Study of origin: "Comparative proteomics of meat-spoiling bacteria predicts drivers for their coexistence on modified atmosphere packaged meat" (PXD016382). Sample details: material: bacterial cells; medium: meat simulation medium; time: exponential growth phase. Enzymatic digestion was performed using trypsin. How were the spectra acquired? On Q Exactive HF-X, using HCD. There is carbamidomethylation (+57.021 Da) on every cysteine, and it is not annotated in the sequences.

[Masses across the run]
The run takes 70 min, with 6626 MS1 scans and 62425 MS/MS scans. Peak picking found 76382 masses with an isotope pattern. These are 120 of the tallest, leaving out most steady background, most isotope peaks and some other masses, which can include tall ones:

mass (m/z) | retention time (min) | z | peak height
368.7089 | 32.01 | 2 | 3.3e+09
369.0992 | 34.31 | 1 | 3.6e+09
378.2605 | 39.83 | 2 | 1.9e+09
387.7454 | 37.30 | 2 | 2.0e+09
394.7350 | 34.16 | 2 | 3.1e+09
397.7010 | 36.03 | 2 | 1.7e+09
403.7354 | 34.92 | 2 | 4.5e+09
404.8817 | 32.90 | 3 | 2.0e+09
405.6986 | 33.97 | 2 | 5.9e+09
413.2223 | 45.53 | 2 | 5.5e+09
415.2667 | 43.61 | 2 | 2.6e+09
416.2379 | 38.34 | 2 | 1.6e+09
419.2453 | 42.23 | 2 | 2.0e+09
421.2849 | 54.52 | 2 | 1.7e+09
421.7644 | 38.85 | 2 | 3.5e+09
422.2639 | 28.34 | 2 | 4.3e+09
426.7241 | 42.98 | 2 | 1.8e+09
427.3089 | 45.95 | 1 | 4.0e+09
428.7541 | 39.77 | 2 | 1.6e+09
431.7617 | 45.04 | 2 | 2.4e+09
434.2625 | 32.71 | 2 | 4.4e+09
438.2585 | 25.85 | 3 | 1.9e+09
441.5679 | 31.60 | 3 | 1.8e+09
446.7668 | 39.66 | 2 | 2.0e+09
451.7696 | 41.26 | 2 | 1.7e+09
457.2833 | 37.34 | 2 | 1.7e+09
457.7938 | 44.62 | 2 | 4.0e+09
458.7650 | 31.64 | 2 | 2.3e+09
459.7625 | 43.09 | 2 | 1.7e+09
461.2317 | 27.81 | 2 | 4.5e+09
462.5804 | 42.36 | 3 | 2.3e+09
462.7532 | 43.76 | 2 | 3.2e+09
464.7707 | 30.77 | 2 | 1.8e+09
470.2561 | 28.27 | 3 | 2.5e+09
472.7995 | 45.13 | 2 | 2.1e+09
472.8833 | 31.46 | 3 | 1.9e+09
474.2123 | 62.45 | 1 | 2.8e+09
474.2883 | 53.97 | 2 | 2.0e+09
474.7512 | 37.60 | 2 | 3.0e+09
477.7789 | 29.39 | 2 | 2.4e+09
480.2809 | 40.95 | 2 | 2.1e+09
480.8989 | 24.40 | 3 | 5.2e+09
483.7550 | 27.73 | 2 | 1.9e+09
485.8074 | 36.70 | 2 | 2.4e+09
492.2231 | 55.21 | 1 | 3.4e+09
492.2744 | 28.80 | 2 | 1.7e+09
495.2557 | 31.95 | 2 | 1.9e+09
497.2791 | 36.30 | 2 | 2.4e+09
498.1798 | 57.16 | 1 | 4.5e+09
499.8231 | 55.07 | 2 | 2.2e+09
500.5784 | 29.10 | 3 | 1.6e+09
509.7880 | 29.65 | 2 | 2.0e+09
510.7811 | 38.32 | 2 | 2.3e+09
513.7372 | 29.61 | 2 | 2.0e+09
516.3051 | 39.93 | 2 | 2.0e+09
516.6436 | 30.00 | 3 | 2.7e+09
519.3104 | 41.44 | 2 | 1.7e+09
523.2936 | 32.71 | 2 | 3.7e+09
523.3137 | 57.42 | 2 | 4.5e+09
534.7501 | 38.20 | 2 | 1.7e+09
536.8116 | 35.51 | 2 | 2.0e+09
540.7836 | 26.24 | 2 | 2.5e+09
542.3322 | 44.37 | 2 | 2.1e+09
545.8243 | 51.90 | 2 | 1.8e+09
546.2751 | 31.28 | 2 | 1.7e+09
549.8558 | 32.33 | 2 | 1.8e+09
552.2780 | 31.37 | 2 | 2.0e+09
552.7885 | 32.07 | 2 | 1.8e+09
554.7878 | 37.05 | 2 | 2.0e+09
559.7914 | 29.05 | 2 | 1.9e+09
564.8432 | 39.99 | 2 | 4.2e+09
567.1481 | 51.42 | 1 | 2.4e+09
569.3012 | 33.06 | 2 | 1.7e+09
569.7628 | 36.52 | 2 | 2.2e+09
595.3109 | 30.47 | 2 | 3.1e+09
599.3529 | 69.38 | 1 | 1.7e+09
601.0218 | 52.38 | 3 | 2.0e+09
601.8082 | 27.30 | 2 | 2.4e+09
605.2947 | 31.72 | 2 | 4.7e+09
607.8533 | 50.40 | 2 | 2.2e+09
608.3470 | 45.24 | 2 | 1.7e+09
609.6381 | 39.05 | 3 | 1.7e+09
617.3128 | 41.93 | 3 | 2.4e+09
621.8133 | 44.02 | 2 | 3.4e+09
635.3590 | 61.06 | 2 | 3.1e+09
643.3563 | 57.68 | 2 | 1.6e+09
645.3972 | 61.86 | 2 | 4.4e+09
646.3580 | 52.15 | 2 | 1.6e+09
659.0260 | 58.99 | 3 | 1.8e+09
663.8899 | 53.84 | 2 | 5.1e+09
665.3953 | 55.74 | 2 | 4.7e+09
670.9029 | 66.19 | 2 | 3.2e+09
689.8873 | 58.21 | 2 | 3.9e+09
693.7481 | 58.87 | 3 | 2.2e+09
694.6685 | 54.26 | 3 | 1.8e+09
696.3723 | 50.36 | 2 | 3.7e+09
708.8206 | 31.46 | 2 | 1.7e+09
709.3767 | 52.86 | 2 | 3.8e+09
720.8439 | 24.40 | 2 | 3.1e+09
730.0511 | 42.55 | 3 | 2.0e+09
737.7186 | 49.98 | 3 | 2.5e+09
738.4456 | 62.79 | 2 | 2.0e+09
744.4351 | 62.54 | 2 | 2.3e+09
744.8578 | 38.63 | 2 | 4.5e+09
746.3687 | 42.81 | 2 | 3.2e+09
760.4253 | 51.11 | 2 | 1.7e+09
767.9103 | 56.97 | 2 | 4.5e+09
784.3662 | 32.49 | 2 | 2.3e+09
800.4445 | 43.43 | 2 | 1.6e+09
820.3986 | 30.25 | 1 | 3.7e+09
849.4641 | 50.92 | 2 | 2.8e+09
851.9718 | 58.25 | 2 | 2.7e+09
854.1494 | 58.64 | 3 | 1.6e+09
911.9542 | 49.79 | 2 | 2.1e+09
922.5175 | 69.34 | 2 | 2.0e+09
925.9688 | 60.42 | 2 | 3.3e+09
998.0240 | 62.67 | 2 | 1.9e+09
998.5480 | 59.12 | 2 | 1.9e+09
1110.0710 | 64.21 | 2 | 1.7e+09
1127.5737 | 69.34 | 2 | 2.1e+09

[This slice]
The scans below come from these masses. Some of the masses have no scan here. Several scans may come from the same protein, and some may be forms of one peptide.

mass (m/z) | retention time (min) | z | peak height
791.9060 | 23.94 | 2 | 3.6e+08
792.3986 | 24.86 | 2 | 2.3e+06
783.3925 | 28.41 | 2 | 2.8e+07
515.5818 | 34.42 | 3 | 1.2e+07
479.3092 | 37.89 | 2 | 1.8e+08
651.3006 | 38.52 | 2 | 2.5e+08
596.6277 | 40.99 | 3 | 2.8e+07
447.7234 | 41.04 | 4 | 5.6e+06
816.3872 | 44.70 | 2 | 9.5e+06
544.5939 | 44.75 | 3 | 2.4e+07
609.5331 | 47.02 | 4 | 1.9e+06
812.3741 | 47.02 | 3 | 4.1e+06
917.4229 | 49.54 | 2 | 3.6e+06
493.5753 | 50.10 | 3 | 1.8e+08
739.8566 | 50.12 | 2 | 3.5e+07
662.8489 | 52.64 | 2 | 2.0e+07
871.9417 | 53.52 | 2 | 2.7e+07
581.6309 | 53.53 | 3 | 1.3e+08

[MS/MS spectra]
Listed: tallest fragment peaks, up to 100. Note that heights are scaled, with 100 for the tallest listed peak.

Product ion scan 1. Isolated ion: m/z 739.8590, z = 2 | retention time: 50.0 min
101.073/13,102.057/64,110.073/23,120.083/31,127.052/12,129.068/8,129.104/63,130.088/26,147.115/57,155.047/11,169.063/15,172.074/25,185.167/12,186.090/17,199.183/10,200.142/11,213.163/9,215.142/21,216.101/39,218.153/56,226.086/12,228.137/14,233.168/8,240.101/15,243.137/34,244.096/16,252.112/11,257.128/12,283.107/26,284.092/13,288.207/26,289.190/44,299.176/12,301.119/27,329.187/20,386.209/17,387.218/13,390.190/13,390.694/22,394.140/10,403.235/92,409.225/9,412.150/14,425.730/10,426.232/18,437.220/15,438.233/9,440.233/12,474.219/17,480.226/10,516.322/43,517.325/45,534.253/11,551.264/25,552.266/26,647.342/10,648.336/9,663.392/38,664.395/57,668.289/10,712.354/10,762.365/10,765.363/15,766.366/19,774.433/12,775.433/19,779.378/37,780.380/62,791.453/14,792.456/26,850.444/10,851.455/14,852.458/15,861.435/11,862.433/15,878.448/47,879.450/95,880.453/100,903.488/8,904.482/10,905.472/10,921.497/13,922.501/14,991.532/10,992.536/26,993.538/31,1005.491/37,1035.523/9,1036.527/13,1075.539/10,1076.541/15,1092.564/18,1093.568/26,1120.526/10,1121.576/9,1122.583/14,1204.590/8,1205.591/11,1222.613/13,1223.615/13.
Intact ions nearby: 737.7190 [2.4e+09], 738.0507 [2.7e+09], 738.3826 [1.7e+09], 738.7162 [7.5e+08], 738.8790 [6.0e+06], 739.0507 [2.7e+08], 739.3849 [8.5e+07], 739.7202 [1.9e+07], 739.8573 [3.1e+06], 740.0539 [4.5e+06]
What each peak is: 288.207 y2, 403.235 y3, 1005.491 y8, 1120.526 y9, 386.209 y3-17, 102.057 immonium E, 120.083 immonium F
Rank 1: TEKDPFGDWDIR, 65%

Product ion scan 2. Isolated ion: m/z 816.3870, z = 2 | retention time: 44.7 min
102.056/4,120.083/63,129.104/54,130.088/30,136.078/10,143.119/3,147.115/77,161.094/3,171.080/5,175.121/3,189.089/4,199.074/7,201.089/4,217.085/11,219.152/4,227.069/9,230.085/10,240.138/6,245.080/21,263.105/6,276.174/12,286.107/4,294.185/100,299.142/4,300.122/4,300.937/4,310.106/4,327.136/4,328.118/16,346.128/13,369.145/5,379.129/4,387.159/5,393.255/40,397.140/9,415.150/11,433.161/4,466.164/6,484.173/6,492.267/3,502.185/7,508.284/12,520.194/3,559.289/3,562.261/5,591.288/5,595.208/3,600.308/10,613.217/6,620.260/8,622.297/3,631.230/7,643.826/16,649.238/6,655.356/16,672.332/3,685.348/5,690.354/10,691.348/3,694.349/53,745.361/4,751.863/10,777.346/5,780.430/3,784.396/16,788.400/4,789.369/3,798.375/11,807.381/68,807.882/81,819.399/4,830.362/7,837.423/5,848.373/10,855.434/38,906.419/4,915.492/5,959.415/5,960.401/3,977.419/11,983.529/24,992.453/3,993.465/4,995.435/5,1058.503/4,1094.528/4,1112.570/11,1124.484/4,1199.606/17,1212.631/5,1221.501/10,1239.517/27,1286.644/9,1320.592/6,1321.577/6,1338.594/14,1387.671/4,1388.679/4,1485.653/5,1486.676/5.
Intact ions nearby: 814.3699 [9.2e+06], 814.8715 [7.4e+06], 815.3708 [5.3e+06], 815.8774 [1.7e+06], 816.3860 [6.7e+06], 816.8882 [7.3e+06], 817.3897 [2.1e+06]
What each peak is: 147.115 y1, 294.185 y2, 393.255 y3, 508.284 y4, 655.356 y5, 784.396 y6, 855.434 y7, 983.529 y8, 492.267 y8^2+, 1112.570 y9, 1199.606 y10, 600.308 y10^2+, 1286.644 y11, 643.826 y11^2+, 694.349 y12^2+, 751.863 y13^2+, 245.080 b2, 346.128 b3, 433.161 b4, 520.194 b5, 649.238 b6, 848.373 b8, 977.419 b9, 1124.484 b10, 1239.517 b11, 620.260 b11^2+, 1338.594 b12, 1485.653 b13, 129.104 y1-18, 130.088 y1-17, 276.174 y2-18, 837.423 y7-18, 685.348 y12-18^2+, 227.069 b2-18, 328.118 b3-18, 415.150 b4-18, 502.185 b5-18, 631.230 b6-18, 830.362 b8-18, 959.415 b9-18, 960.401 b9-17, 1221.501 b11-18, 102.056 a1, 217.085 a2, 807.381 precursor-18^2+, 161.094 int TS-28, 171.080 int TS-18, 189.089 int TS, 201.089 int AE, 263.105 int FD, 120.083 immonium F, 807.882 precursor-18^2+ 13C
Rank 1: EDTSSEKAEFDVFK, 99%

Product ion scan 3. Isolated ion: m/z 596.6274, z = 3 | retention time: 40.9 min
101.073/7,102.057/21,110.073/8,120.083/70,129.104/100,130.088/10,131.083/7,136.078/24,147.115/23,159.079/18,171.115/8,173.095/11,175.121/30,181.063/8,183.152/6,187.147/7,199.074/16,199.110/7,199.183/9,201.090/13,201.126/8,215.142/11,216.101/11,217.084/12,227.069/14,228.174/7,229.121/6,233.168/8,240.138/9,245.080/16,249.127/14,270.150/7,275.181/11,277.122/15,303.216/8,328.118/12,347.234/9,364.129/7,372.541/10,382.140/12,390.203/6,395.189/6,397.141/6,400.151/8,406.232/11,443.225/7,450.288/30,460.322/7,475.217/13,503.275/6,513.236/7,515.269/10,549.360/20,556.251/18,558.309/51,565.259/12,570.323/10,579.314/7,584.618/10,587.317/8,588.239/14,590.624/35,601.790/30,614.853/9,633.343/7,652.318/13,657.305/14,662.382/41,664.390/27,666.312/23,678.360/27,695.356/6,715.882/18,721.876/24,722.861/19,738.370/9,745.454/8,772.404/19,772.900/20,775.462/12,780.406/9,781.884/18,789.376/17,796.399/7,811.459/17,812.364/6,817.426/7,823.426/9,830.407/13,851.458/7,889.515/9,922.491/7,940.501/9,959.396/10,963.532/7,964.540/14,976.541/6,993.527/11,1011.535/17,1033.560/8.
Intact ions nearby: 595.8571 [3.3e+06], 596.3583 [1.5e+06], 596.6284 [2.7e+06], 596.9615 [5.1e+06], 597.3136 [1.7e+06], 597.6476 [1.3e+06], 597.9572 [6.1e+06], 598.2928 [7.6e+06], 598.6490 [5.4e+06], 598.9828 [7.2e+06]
Against scan 2, this peptide measures about 156.10 Da heavier. The peaks in common include that scan's b2. Moved by the same mass: scan 2's y1 to 303.216 (y2 here), y2 to 450.288 (y3 here), y3 to 549.360 (y4 here), y4 to 664.390 (y5 here), y5 to 811.459 (y6 here).
What each peak is: 175.121 y1, 303.216 y2, 450.288 y3, 549.360 y4, 275.181 y4^2+, 664.390 y5, 811.459 y6, 406.232 y6^2+, 940.501 y7, 1011.535 y8, 570.323 y9^2+, 678.360 y11^2+, 721.876 y12^2+, 772.404 y13^2+, 515.269 y13^3+, 245.080 b2, 922.491 y7-18, 993.527 y8-18, 227.069 b2-18, 328.118 b3-18, 102.057 a1, 217.084 a2, 590.624 precursor-18^3+, 120.083 immonium F, 772.900 y13^2+ 13C
Rank 1: EDTSSEKAEFDVFKR, 99%

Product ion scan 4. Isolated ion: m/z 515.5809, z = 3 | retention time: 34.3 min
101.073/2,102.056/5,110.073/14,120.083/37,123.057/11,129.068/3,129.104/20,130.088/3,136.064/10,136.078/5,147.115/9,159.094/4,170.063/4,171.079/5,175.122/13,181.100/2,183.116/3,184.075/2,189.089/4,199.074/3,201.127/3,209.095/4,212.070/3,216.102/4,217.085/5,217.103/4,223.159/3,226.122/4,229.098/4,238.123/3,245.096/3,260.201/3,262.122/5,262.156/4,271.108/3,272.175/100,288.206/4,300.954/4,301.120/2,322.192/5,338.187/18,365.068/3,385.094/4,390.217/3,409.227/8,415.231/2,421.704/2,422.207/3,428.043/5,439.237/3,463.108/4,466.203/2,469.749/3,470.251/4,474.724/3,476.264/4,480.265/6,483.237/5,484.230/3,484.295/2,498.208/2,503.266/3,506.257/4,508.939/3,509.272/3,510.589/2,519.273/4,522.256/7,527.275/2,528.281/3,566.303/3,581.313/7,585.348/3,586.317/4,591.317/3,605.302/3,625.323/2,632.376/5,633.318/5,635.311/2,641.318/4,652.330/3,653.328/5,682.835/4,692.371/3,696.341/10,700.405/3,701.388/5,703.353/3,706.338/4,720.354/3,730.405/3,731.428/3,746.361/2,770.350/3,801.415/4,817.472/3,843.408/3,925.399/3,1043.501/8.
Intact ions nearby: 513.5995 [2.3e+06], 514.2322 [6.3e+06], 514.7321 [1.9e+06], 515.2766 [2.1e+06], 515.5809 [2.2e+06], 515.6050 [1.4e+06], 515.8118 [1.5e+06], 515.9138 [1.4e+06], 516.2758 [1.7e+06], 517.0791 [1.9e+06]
What each peak is: 175.122 y1, 262.156 y2, 409.227 y3, 480.265 y4, 581.313 y5, 696.341 y6, 519.273 b5, 633.318 b6, 720.354 b7, 102.056 immonium E, 120.083 immonium F
Rank 1: SRGFANSEDTAFSR, 99%

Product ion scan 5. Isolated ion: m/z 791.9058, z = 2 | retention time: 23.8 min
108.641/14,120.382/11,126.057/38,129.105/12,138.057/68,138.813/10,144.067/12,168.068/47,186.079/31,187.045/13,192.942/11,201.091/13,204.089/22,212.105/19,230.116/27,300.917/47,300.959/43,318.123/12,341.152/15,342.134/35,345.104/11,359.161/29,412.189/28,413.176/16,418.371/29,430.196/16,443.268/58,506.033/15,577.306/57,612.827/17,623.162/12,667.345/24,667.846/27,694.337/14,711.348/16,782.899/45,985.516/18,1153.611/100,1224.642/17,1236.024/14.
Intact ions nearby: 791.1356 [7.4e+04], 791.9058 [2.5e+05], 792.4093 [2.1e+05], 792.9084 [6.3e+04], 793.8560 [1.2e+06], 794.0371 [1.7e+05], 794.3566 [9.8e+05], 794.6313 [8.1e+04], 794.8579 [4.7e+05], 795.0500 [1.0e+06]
What each peak is: 443.268 y4, 985.516 y9, 1153.611 y11, 577.306 y11^2+, 1224.642 y12, 612.827 y12^2+, 230.116 b2, 359.161 b3, 430.196 b4, 129.105 y1-18, 212.105 b2-18, 341.152 b3-18, 342.134 b3-17, 412.189 b4-18, 413.176 b4-17, 782.899 precursor-18^2+, 201.091 int EA
Rank 1: QTEAPATNQQAPQAK, 90%

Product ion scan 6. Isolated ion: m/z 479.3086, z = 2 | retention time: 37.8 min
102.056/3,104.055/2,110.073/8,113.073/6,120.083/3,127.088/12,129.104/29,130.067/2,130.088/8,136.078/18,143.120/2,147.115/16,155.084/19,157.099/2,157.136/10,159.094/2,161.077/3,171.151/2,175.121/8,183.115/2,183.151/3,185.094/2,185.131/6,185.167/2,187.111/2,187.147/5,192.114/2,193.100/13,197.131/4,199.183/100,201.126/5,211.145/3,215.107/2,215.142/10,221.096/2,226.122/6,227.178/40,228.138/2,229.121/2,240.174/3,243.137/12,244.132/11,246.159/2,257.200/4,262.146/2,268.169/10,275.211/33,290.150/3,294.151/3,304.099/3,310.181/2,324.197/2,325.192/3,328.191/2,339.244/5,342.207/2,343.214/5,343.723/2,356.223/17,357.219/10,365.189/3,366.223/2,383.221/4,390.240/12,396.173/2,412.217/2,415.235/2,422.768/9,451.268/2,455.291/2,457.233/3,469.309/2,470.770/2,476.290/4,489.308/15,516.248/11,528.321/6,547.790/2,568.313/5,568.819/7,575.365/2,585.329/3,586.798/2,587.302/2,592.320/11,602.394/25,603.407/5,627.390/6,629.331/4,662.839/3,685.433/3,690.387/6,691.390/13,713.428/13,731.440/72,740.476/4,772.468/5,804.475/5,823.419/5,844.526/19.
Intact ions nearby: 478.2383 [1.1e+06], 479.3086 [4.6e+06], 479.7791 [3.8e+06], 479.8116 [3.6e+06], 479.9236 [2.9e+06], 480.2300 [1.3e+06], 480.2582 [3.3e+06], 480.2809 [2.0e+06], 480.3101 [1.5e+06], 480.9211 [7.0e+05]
What each peak is: 147.115 y1, 275.211 y2, 390.240 y3, 489.308 y4, 602.394 y5, 731.440 y6, 366.223 y6^2+, 844.526 y7, 422.768 y7^2+, 227.178 b2, 356.223 b3, 469.309 b4, 129.104 y1-18, 130.088 y1-17, 257.200 y2-18, 713.428 y6-18, 357.219 y6-18^2+, 199.183 a2, 187.111 int VD-28, 215.107 int VD, 215.142 int LE-28, 243.137 int LE, 244.132 int DK, 324.197 int EIV-18, 328.191 int IVD, 342.207 int EIV, 455.291 int LEIV, 457.233 int EIVD, 102.056 immonium E
Rank 1: LLEIVDKK, 99%
Likely co-fragmented peptide: GPLVLNAM(+15.99)K, charge 2, m/z 479.78; its peaks: 155.084 b2, 268.169 b3, 294.151 y2, 365.189 y3, 592.320 y5, 691.390 y6, 804.475 y7

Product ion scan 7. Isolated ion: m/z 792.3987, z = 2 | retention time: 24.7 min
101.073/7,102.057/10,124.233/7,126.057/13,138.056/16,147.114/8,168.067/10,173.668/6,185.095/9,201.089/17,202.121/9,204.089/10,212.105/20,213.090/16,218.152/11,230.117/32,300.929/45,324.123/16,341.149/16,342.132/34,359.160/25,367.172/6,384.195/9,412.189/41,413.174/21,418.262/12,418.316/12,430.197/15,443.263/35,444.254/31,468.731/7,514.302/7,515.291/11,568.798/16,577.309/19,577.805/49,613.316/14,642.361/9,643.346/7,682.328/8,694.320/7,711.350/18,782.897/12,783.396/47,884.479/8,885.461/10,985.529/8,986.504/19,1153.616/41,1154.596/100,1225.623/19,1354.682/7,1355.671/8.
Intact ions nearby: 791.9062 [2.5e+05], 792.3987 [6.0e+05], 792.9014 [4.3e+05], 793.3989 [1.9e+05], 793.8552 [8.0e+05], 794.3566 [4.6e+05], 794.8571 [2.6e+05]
Against scan 5, the neutral mass is about 0.99 Da heavier. The peaks in common include that scan's b2, b3, b4 and y4. Shifted by that mass, divided by the ion's charge: that scan's y9 to 986.504, y11 to 1154.596, y11^2+ to 577.805, y12 to 1225.623, y12^2+ to 613.316.
What each peak is: 147.114 y1, 218.152 y2, 443.263 y4, 514.302 y5, 642.361 y6, 885.461 y8, 986.504 y9, 1154.596 y11, 577.805 y11^2+, 1225.623 y12, 613.316 y12^2+, 1354.682 y13, 230.117 b2, 359.160 b3, 430.197 b4, 568.798 y11-18^2+, 212.105 b2-18, 213.090 b2-17, 341.149 b3-18, 342.132 b3-17, 412.189 b4-18, 413.174 b4-17, 101.073 a1, 202.121 a2, 783.396 precursor-18^2+, 201.089 int EA, 102.057 immonium E
Rank 1: QTEAPATN(+0.98)QQAPQAK, 60%; alternatively QTEAPATNQQ(+0.98)APQAK, 15%; alternatively QTEAPATNQ(+0.98)QAPQAK, 15%
These differ only in where the modification sits.

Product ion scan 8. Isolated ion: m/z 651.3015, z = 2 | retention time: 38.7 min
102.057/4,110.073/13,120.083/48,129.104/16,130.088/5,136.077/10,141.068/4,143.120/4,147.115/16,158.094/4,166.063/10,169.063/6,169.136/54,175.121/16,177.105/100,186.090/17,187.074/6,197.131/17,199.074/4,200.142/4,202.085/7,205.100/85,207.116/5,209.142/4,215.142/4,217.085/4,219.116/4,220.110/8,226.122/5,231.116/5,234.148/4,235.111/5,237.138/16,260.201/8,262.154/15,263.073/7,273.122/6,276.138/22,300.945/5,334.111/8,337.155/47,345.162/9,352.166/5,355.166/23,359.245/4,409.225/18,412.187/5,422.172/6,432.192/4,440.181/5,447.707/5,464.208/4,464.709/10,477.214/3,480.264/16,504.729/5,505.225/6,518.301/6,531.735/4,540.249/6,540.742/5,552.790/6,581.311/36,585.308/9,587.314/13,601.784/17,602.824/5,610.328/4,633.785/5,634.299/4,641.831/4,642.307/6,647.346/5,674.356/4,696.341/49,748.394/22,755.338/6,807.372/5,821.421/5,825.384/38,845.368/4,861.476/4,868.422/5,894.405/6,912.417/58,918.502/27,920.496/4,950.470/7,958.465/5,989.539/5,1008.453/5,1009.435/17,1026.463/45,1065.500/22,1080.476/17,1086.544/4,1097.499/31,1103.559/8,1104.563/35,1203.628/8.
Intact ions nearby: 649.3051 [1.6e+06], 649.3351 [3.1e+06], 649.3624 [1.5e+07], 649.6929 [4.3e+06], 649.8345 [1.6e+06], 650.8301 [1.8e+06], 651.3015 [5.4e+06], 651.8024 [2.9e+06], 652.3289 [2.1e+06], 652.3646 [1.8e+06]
Relative to scan 4, the neutral mass is about 243.13 Da lighter. Recurring here: that scan's y1, y2, y3, y4, y5 and y6. Moved by the same mass: that scan's b5 to 276.138 (b3 here), b7 to 477.214 (b5 here).
What each peak is: 175.121 y1, 262.154 y2, 409.225 y3, 480.264 y4, 581.311 y5, 696.341 y6, 825.384 y7, 912.417 y8, 1026.463 y9, 1097.499 y10, 205.100 b2, 276.138 b3, 477.214 b5, 158.094 y1-17, 807.372 y7-18, 894.405 y8-18, 447.707 y8-18^2+, 1008.453 y9-18, 1009.435 y9-17, 504.729 y9-18^2+, 505.225 y9-17^2+, 1080.476 y10-17, 540.249 y10-18^2+, 540.742 y10-17^2+, 177.105 a2, 186.090 int AN, 199.074 int SE-18, 202.085 int NS, 207.116 int FS-28, 217.085 int SE, 219.116 int FA, 235.111 int FS, 273.122 int ANS, 102.057 immonium E, 120.083 immonium F
Rank 1: GFANSEDTAFSR, 99%

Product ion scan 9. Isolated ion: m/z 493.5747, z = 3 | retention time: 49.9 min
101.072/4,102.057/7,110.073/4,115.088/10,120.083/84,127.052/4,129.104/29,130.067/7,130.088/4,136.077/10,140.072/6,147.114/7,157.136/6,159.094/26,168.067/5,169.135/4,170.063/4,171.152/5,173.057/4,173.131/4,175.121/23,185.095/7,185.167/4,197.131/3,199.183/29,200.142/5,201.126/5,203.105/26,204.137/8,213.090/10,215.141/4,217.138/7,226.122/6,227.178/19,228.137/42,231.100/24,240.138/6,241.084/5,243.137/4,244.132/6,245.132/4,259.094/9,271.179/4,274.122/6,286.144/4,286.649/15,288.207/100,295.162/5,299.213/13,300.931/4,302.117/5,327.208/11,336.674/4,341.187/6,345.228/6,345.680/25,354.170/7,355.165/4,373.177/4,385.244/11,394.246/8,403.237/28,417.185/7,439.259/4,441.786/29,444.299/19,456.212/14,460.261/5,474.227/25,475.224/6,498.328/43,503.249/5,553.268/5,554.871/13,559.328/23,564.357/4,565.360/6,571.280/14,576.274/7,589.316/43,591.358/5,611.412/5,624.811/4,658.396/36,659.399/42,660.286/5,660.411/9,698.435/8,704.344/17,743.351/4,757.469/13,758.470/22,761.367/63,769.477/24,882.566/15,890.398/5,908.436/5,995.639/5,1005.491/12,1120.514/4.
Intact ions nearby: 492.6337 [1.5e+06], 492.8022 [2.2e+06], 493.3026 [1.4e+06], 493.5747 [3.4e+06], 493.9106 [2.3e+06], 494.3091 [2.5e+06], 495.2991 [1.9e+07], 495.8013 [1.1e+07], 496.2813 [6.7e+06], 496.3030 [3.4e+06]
What each peak is: 175.121 y1, 288.207 y2, 403.237 y3, 589.316 y4, 295.162 y4^2+, 704.344 y5, 761.367 y6, 908.436 y7, 1005.491 y8, 503.249 y8^2+, 1120.514 y9, 624.811 y10^2+, 231.100 b2, 474.227 b4, 571.280 b5, 286.144 b5^2+, 890.398 b8, 271.179 y2-17, 286.649 y4-17^2+, 743.351 y6-18, 213.090 b2-18, 341.187 b3-18, 456.212 b4-18, 553.268 b5-18, 203.105 a2, 173.057 int GD, 217.138 int PF-28, 244.132 int KD, 245.132 int PF, 274.122 int DW-28, 302.117 int DW, 355.165 int EKD-18, 373.177 int EKD, 417.185 int DPFG, 102.057 immonium E, 120.083 immonium F, 159.094 immonium W
Rank 1: TEKDPFGDWDIR, 99%
Likely co-fragmented peptide: GGLVVDVGIR, charge 2, m/z 492.80; its peaks: 228.137 b3, 327.208 b4, 345.228 y3, 444.299 y4, 559.328 y5, 658.396 y6, 757.469 y7

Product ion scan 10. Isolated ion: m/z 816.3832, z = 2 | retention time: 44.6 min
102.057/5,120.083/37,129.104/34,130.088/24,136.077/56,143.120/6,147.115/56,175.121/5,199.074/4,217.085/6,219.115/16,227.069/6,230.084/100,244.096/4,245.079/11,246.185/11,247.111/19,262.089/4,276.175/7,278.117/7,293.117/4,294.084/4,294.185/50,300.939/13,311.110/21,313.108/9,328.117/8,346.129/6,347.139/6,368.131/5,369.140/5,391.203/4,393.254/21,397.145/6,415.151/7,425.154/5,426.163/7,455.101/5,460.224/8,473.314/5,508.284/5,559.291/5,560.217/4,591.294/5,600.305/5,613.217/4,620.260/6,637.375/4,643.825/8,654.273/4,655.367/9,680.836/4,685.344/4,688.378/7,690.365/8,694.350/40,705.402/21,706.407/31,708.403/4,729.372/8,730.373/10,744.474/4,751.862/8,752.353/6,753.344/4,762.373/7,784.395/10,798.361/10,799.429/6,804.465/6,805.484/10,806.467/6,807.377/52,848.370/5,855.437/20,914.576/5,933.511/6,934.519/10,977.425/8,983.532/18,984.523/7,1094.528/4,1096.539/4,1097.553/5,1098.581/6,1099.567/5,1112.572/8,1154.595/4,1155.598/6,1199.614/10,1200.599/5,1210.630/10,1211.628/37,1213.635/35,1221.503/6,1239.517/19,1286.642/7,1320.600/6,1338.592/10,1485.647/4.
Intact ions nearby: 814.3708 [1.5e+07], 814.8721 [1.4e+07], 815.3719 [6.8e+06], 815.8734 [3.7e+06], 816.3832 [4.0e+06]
Same precursor as scan 2 and at about the same time. Recurring here: that scan's y8, y9, y10, y10^2+, y11, y11^2+, y12^2+ and y13^2+.
What each peak is: 147.115 y1, 294.185 y2, 393.254 y3, 508.284 y4, 784.395 y6, 855.437 y7, 983.532 y8, 1112.572 y9, 1199.614 y10, 600.305 y10^2+, 1286.642 y11, 643.825 y11^2+, 694.350 y12^2+, 751.862 y13^2+, 245.079 b2, 346.129 b3, 848.370 b8, 977.425 b9, 1239.517 b11, 620.260 b11^2+, 1338.592 b12, 1485.647 b13, 129.104 y1-18, 130.088 y1-17, 276.175 y2-18, 685.344 y12-18^2+, 227.069 b2-18, 328.117 b3-18, 415.151 b4-18, 1221.503 b11-18, 102.057 a1, 217.085 a2, 807.377 precursor-18^2+, 120.083 immonium F
Rank 1: EDTSSEKAEFDVFK, 99%

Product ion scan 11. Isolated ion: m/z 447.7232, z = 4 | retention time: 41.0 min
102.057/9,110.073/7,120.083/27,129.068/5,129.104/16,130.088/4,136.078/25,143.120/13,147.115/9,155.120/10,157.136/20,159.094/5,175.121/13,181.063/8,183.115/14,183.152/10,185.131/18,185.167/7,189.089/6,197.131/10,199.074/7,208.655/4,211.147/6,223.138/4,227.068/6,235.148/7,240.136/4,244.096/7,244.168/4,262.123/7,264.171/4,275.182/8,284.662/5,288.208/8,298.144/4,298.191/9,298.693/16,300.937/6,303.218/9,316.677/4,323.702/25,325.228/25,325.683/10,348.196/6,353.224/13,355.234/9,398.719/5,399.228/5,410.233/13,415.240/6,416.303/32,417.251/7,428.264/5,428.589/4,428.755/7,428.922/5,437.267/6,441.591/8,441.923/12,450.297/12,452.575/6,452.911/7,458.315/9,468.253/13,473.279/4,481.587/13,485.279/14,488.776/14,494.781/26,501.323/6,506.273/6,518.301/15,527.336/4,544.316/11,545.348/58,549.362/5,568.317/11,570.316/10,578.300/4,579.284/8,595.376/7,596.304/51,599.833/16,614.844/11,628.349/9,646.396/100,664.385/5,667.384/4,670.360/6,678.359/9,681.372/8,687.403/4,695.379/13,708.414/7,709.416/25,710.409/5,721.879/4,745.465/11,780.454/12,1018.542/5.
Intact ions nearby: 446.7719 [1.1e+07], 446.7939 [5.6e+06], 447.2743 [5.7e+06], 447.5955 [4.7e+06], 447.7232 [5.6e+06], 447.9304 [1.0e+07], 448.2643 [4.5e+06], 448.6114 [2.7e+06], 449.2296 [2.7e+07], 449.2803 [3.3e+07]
Same neutral mass as scan 3, in a different charge state and at about the same time. Shared peaks include that scan's y1, y2, y4, y4^2+, y5, y9^2+, y11^2+ and y12^2+.
What each peak is: 175.121 y1, 303.218 y2, 549.362 y4, 275.182 y4^2+, 664.385 y5, 506.273 y8^2+, 570.316 y9^2+, 678.359 y11^2+, 452.575 y11^3+, 721.879 y12^2+, 481.587 y12^3+, 227.068 b2-18, 102.057 a1, 120.083 immonium F, 452.911 y11^3+ 13C
Rank 1: EDTSSEKAEFDVFKR, 90%

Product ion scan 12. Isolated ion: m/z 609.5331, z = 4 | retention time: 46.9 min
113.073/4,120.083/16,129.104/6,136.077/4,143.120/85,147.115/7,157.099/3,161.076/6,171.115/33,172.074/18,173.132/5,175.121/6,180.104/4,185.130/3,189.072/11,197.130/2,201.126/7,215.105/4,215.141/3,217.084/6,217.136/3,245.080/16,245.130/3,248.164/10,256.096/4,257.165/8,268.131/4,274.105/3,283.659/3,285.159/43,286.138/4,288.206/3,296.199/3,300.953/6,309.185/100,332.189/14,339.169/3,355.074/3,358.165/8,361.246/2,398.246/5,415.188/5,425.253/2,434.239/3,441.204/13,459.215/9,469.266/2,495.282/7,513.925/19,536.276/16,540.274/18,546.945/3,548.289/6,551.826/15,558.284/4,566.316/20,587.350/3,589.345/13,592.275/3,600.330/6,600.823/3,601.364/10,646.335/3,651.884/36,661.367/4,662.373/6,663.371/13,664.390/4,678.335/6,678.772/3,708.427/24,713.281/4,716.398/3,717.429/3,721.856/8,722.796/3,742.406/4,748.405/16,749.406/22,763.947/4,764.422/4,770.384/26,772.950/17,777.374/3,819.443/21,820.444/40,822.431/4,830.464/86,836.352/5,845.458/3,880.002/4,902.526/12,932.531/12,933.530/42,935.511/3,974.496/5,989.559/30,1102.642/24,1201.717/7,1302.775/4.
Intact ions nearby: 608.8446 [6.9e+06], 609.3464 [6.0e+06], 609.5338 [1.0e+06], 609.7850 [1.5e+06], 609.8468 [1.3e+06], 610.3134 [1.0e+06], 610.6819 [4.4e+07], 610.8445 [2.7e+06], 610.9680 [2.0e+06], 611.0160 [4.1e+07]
What each peak is: 175.121 y1, 469.266 y3, 566.316 y4, 283.659 y4^2+, 663.371 y5, 332.189 y5^2+, 764.422 y6, 274.105 b3, 678.772 b13^2+, 836.352 b16^2+, 646.335 y5-17, 256.096 b3-18, 713.281 b14-18^2+, 120.083 immonium F
Rank 1: DSAAEKGHSNDEDSLDTPPFFR, 90%
Likely co-fragmented peptide: NGLLASLNSTAR, charge 2, m/z 608.85; its peaks: 172.074 b2, 285.159 b3, 398.246 b4, 434.239 y4, 548.289 y5, 661.367 y6, 748.405 y7, 819.443 y8, 932.531 y9, 1102.642 y11

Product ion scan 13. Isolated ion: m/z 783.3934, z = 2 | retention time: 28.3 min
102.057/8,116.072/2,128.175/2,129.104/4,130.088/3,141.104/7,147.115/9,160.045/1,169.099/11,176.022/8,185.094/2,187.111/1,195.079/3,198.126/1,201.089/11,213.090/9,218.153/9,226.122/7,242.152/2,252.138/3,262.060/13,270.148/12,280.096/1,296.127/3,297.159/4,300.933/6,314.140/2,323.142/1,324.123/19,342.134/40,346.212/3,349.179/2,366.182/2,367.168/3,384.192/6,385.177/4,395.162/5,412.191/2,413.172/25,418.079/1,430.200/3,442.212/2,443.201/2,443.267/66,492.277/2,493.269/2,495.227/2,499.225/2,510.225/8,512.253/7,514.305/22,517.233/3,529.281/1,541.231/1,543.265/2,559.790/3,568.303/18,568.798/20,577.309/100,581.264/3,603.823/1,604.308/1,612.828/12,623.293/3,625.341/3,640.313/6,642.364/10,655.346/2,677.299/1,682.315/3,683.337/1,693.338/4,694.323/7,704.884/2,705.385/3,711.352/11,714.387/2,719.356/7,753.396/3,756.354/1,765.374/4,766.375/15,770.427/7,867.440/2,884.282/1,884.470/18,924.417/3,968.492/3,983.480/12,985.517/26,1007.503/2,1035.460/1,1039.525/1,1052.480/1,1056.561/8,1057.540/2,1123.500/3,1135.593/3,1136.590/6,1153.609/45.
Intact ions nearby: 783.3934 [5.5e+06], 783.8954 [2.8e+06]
Compared with scan 5, the neutral mass is about 17.02 Da lighter. Shared peaks include that scan's y4, y9, y11, y11^2+ and y12^2+. Moved by the same mass: that scan's b2 to 213.090, b3 to 342.134, b4 to 413.172.
What each peak is: 147.115 y1, 218.153 y2, 346.212 y3, 443.267 y4, 514.305 y5, 642.364 y6, 770.427 y7, 884.470 y8, 985.517 y9, 1056.561 y10, 1153.609 y11, 577.309 y11^2+, 612.828 y12^2+, 213.090 b2, 342.134 b3, 413.172 b4, 510.225 b5, 581.264 b6, 682.315 b7, 924.417 b9, 1052.480 b10, 129.104 y1-18, 130.088 y1-17, 625.341 y6-17, 753.396 y7-17, 867.440 y8-17, 968.492 y9-17, 1039.525 y10-17, 1135.593 y11-18, 1136.590 y11-17, 568.303 y11-18^2+, 568.798 y11-17^2+, 603.823 y12-18^2+, 604.308 y12-17^2+, 719.356 y14-17^2+, 195.079 b2-18, 324.123 b3-18, 395.162 b4-18, 1035.460 b10-17, 185.094 a2, 314.140 a3, 385.177 a4, 141.104 int AP-28, 169.099 int AP, 198.126 int PQ-28, 201.089 int EA, 226.122 int PQ, 252.138 int PAT-18, 270.148 int PAT, 297.159 int QAP, 384.192 int PATN, 442.212 int NQQA, 512.253 int PATNQ, 640.313 int PATNQQ, 102.057 immonium E
Rank 1: (-17.03)-QTEAPATNQQAPQAK, 99%

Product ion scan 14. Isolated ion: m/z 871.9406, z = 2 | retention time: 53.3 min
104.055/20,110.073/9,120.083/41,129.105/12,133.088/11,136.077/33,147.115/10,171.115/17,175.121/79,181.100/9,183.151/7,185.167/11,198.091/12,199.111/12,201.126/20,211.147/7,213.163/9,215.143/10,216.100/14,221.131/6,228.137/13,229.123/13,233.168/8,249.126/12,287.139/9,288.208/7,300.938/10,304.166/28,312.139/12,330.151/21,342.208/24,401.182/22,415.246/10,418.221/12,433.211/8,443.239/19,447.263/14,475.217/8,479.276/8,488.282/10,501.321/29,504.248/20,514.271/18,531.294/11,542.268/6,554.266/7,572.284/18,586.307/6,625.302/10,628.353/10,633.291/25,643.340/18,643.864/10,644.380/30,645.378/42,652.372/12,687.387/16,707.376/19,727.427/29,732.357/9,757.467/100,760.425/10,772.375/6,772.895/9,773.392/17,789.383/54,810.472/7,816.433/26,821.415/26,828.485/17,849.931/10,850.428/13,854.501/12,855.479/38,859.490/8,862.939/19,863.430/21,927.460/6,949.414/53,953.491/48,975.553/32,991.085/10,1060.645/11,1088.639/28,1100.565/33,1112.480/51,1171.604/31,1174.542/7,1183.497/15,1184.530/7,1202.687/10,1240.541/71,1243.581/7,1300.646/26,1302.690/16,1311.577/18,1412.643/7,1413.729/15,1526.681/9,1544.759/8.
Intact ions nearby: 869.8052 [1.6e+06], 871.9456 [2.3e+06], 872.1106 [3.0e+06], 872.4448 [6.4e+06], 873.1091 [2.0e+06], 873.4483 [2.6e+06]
What each peak is: 175.121 y1, 288.208 y2, 501.321 y4, 687.387 y6, 816.433 y7, 953.491 y8, 1100.565 y9, 1171.604 y10, 586.307 y10^2+, 1300.646 y11, 1413.729 y12, 707.376 y12^2+, 1544.759 y13, 772.895 y13^2+, 821.415 y14^2+, 199.111 b2, 330.151 b3, 443.239 b4, 572.284 b5, 927.460 b8, 542.268 y9-17^2+, 181.100 b2-18, 312.139 b3-18, 554.266 b5-18, 625.302 b6-18, 772.375 b7-18, 171.115 a2, 415.246 a4, 862.939 precursor-18^2+, 863.430 precursor-17^2+, 104.055 immonium M, 110.073 immonium H, 120.083 immonium F
Rank 1: TPMLEAFHEADNVLR, 99%
Likely co-fragmented peptide: FNRPIVTFINTAGAYCGVEAEER, charge 3, m/z 872.11; its peaks: 304.166 y2, 433.211 y3, 504.248 y4, 633.291 y5, 789.383 y7, 828.485 b7, 949.414 y8, 975.553 b8, 1088.639 b9, 1112.480 y9, 1202.687 b10, 1240.541 y11, 1311.577 y12, 1526.681 y14

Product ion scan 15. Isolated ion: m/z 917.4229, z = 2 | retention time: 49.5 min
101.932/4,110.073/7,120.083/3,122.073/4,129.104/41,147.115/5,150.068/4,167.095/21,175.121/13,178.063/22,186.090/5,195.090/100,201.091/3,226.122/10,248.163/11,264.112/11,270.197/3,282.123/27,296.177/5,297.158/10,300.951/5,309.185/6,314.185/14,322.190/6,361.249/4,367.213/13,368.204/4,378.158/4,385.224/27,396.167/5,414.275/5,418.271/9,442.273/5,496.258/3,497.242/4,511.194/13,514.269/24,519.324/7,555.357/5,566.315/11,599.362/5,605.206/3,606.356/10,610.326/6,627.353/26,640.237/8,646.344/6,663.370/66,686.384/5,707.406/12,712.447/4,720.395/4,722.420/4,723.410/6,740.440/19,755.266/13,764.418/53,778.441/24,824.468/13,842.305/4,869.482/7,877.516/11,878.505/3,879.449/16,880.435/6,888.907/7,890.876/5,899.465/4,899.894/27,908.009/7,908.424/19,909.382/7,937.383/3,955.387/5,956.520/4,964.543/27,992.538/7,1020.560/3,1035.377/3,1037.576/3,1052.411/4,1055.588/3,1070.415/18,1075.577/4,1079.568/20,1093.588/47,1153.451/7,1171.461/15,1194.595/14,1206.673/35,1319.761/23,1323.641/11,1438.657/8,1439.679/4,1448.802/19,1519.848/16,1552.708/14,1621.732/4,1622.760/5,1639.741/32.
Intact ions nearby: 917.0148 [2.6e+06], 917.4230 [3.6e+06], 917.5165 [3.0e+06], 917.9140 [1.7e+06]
Against scan 12, the neutral mass is about 601.27 Da lighter. Recurring here: that scan's y1, y4, y5 and y6.
What each peak is: 175.121 y1, 322.190 y2, 566.315 y4, 663.370 y5, 764.418 y6, 879.449 y7, 992.538 y8, 1079.568 y9, 1194.595 y10, 1323.641 y11, 1438.657 y12, 1552.708 y13, 1639.741 y14, 888.907 y15^2+, 195.090 b2, 282.123 b3, 396.167 b4, 511.194 b5, 640.237 b6, 755.266 b7, 842.305 b8, 955.387 b9, 1070.415 b10, 1171.461 b11, 646.344 y5-17, 1621.732 y14-18, 264.112 b3-18, 378.158 b4-18, 937.383 b9-18, 1052.411 b10-18, 1153.451 b11-18, 167.095 a2, 110.073 immonium H, 120.083 immonium F
Rank 1: GHSNDEDSLDTPPFFR, 99%
Likely co-fragmented peptide: ANKAELIESVATSTGLTK, charge 2, m/z 917.01; its peaks: 147.115 y1, 186.090 b2, 248.163 y2, 314.185 b3, 361.249 y3, 385.224 b4, 418.271 y4, 514.269 b5, 519.324 y5, 606.356 y6, 627.353 b6, 707.406 y7, 740.440 b7, 778.441 y8, 869.482 b8, 956.520 b9, 964.543 y10, 1055.588 b10, 1093.588 y11, 1206.673 y12, 1319.761 y13, 1448.802 y14, 1519.848 y15

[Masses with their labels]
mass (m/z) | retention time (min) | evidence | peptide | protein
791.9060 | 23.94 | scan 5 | QTEAPATNQQAPQAK | ftsZ
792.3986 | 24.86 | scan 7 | QTEAPATN(+0.98)QQAPQAK (site uncertain) | ftsZ
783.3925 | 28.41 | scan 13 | (-17.03)-QTEAPATNQQAPQAK | ftsZ
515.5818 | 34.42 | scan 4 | SRGFANSEDTAFSR | ftsZ
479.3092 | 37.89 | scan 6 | LLEIVDKK | ftsZ
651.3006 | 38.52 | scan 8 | GFANSEDTAFSR | ftsZ
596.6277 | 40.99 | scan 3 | EDTSSEKAEFDVFKR | ftsZ
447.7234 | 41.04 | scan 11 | EDTSSEKAEFDVFKR | ftsZ
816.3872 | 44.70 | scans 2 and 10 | EDTSSEKAEFDVFK | ftsZ
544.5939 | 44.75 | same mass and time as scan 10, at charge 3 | EDTSSEKAEFDVFK | ftsZ
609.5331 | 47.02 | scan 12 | DSAAEKGHSNDEDSLDTPPFFR | ftsZ
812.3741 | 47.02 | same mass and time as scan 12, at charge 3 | DSAAEKGHSNDEDSLDTPPFFR | ftsZ
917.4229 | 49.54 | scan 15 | GHSNDEDSLDTPPFFR | ftsZ
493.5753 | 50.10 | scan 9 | TEKDPFGDWDIR | ftsZ
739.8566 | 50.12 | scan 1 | TEKDPFGDWDIR (uncertain) | ftsZ, if the peptide is right
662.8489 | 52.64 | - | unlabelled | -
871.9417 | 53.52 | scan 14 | TPMLEAFHEADNVLR | ftsZ
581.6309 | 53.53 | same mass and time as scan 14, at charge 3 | TPMLEAFHEADNVLR | ftsZ

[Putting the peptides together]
- Scans 2, 3, 4, 5, 6, 7, 8, 9, 10, 11, 12, 13, 14 and 15: 10 peptides of Cell division protein FtsZ (ftsZ, A0AAW9K2R4). These scans cover residues 169-191, 330-370 and 384-420 of its 424 residues. Scan 1 may belong here too.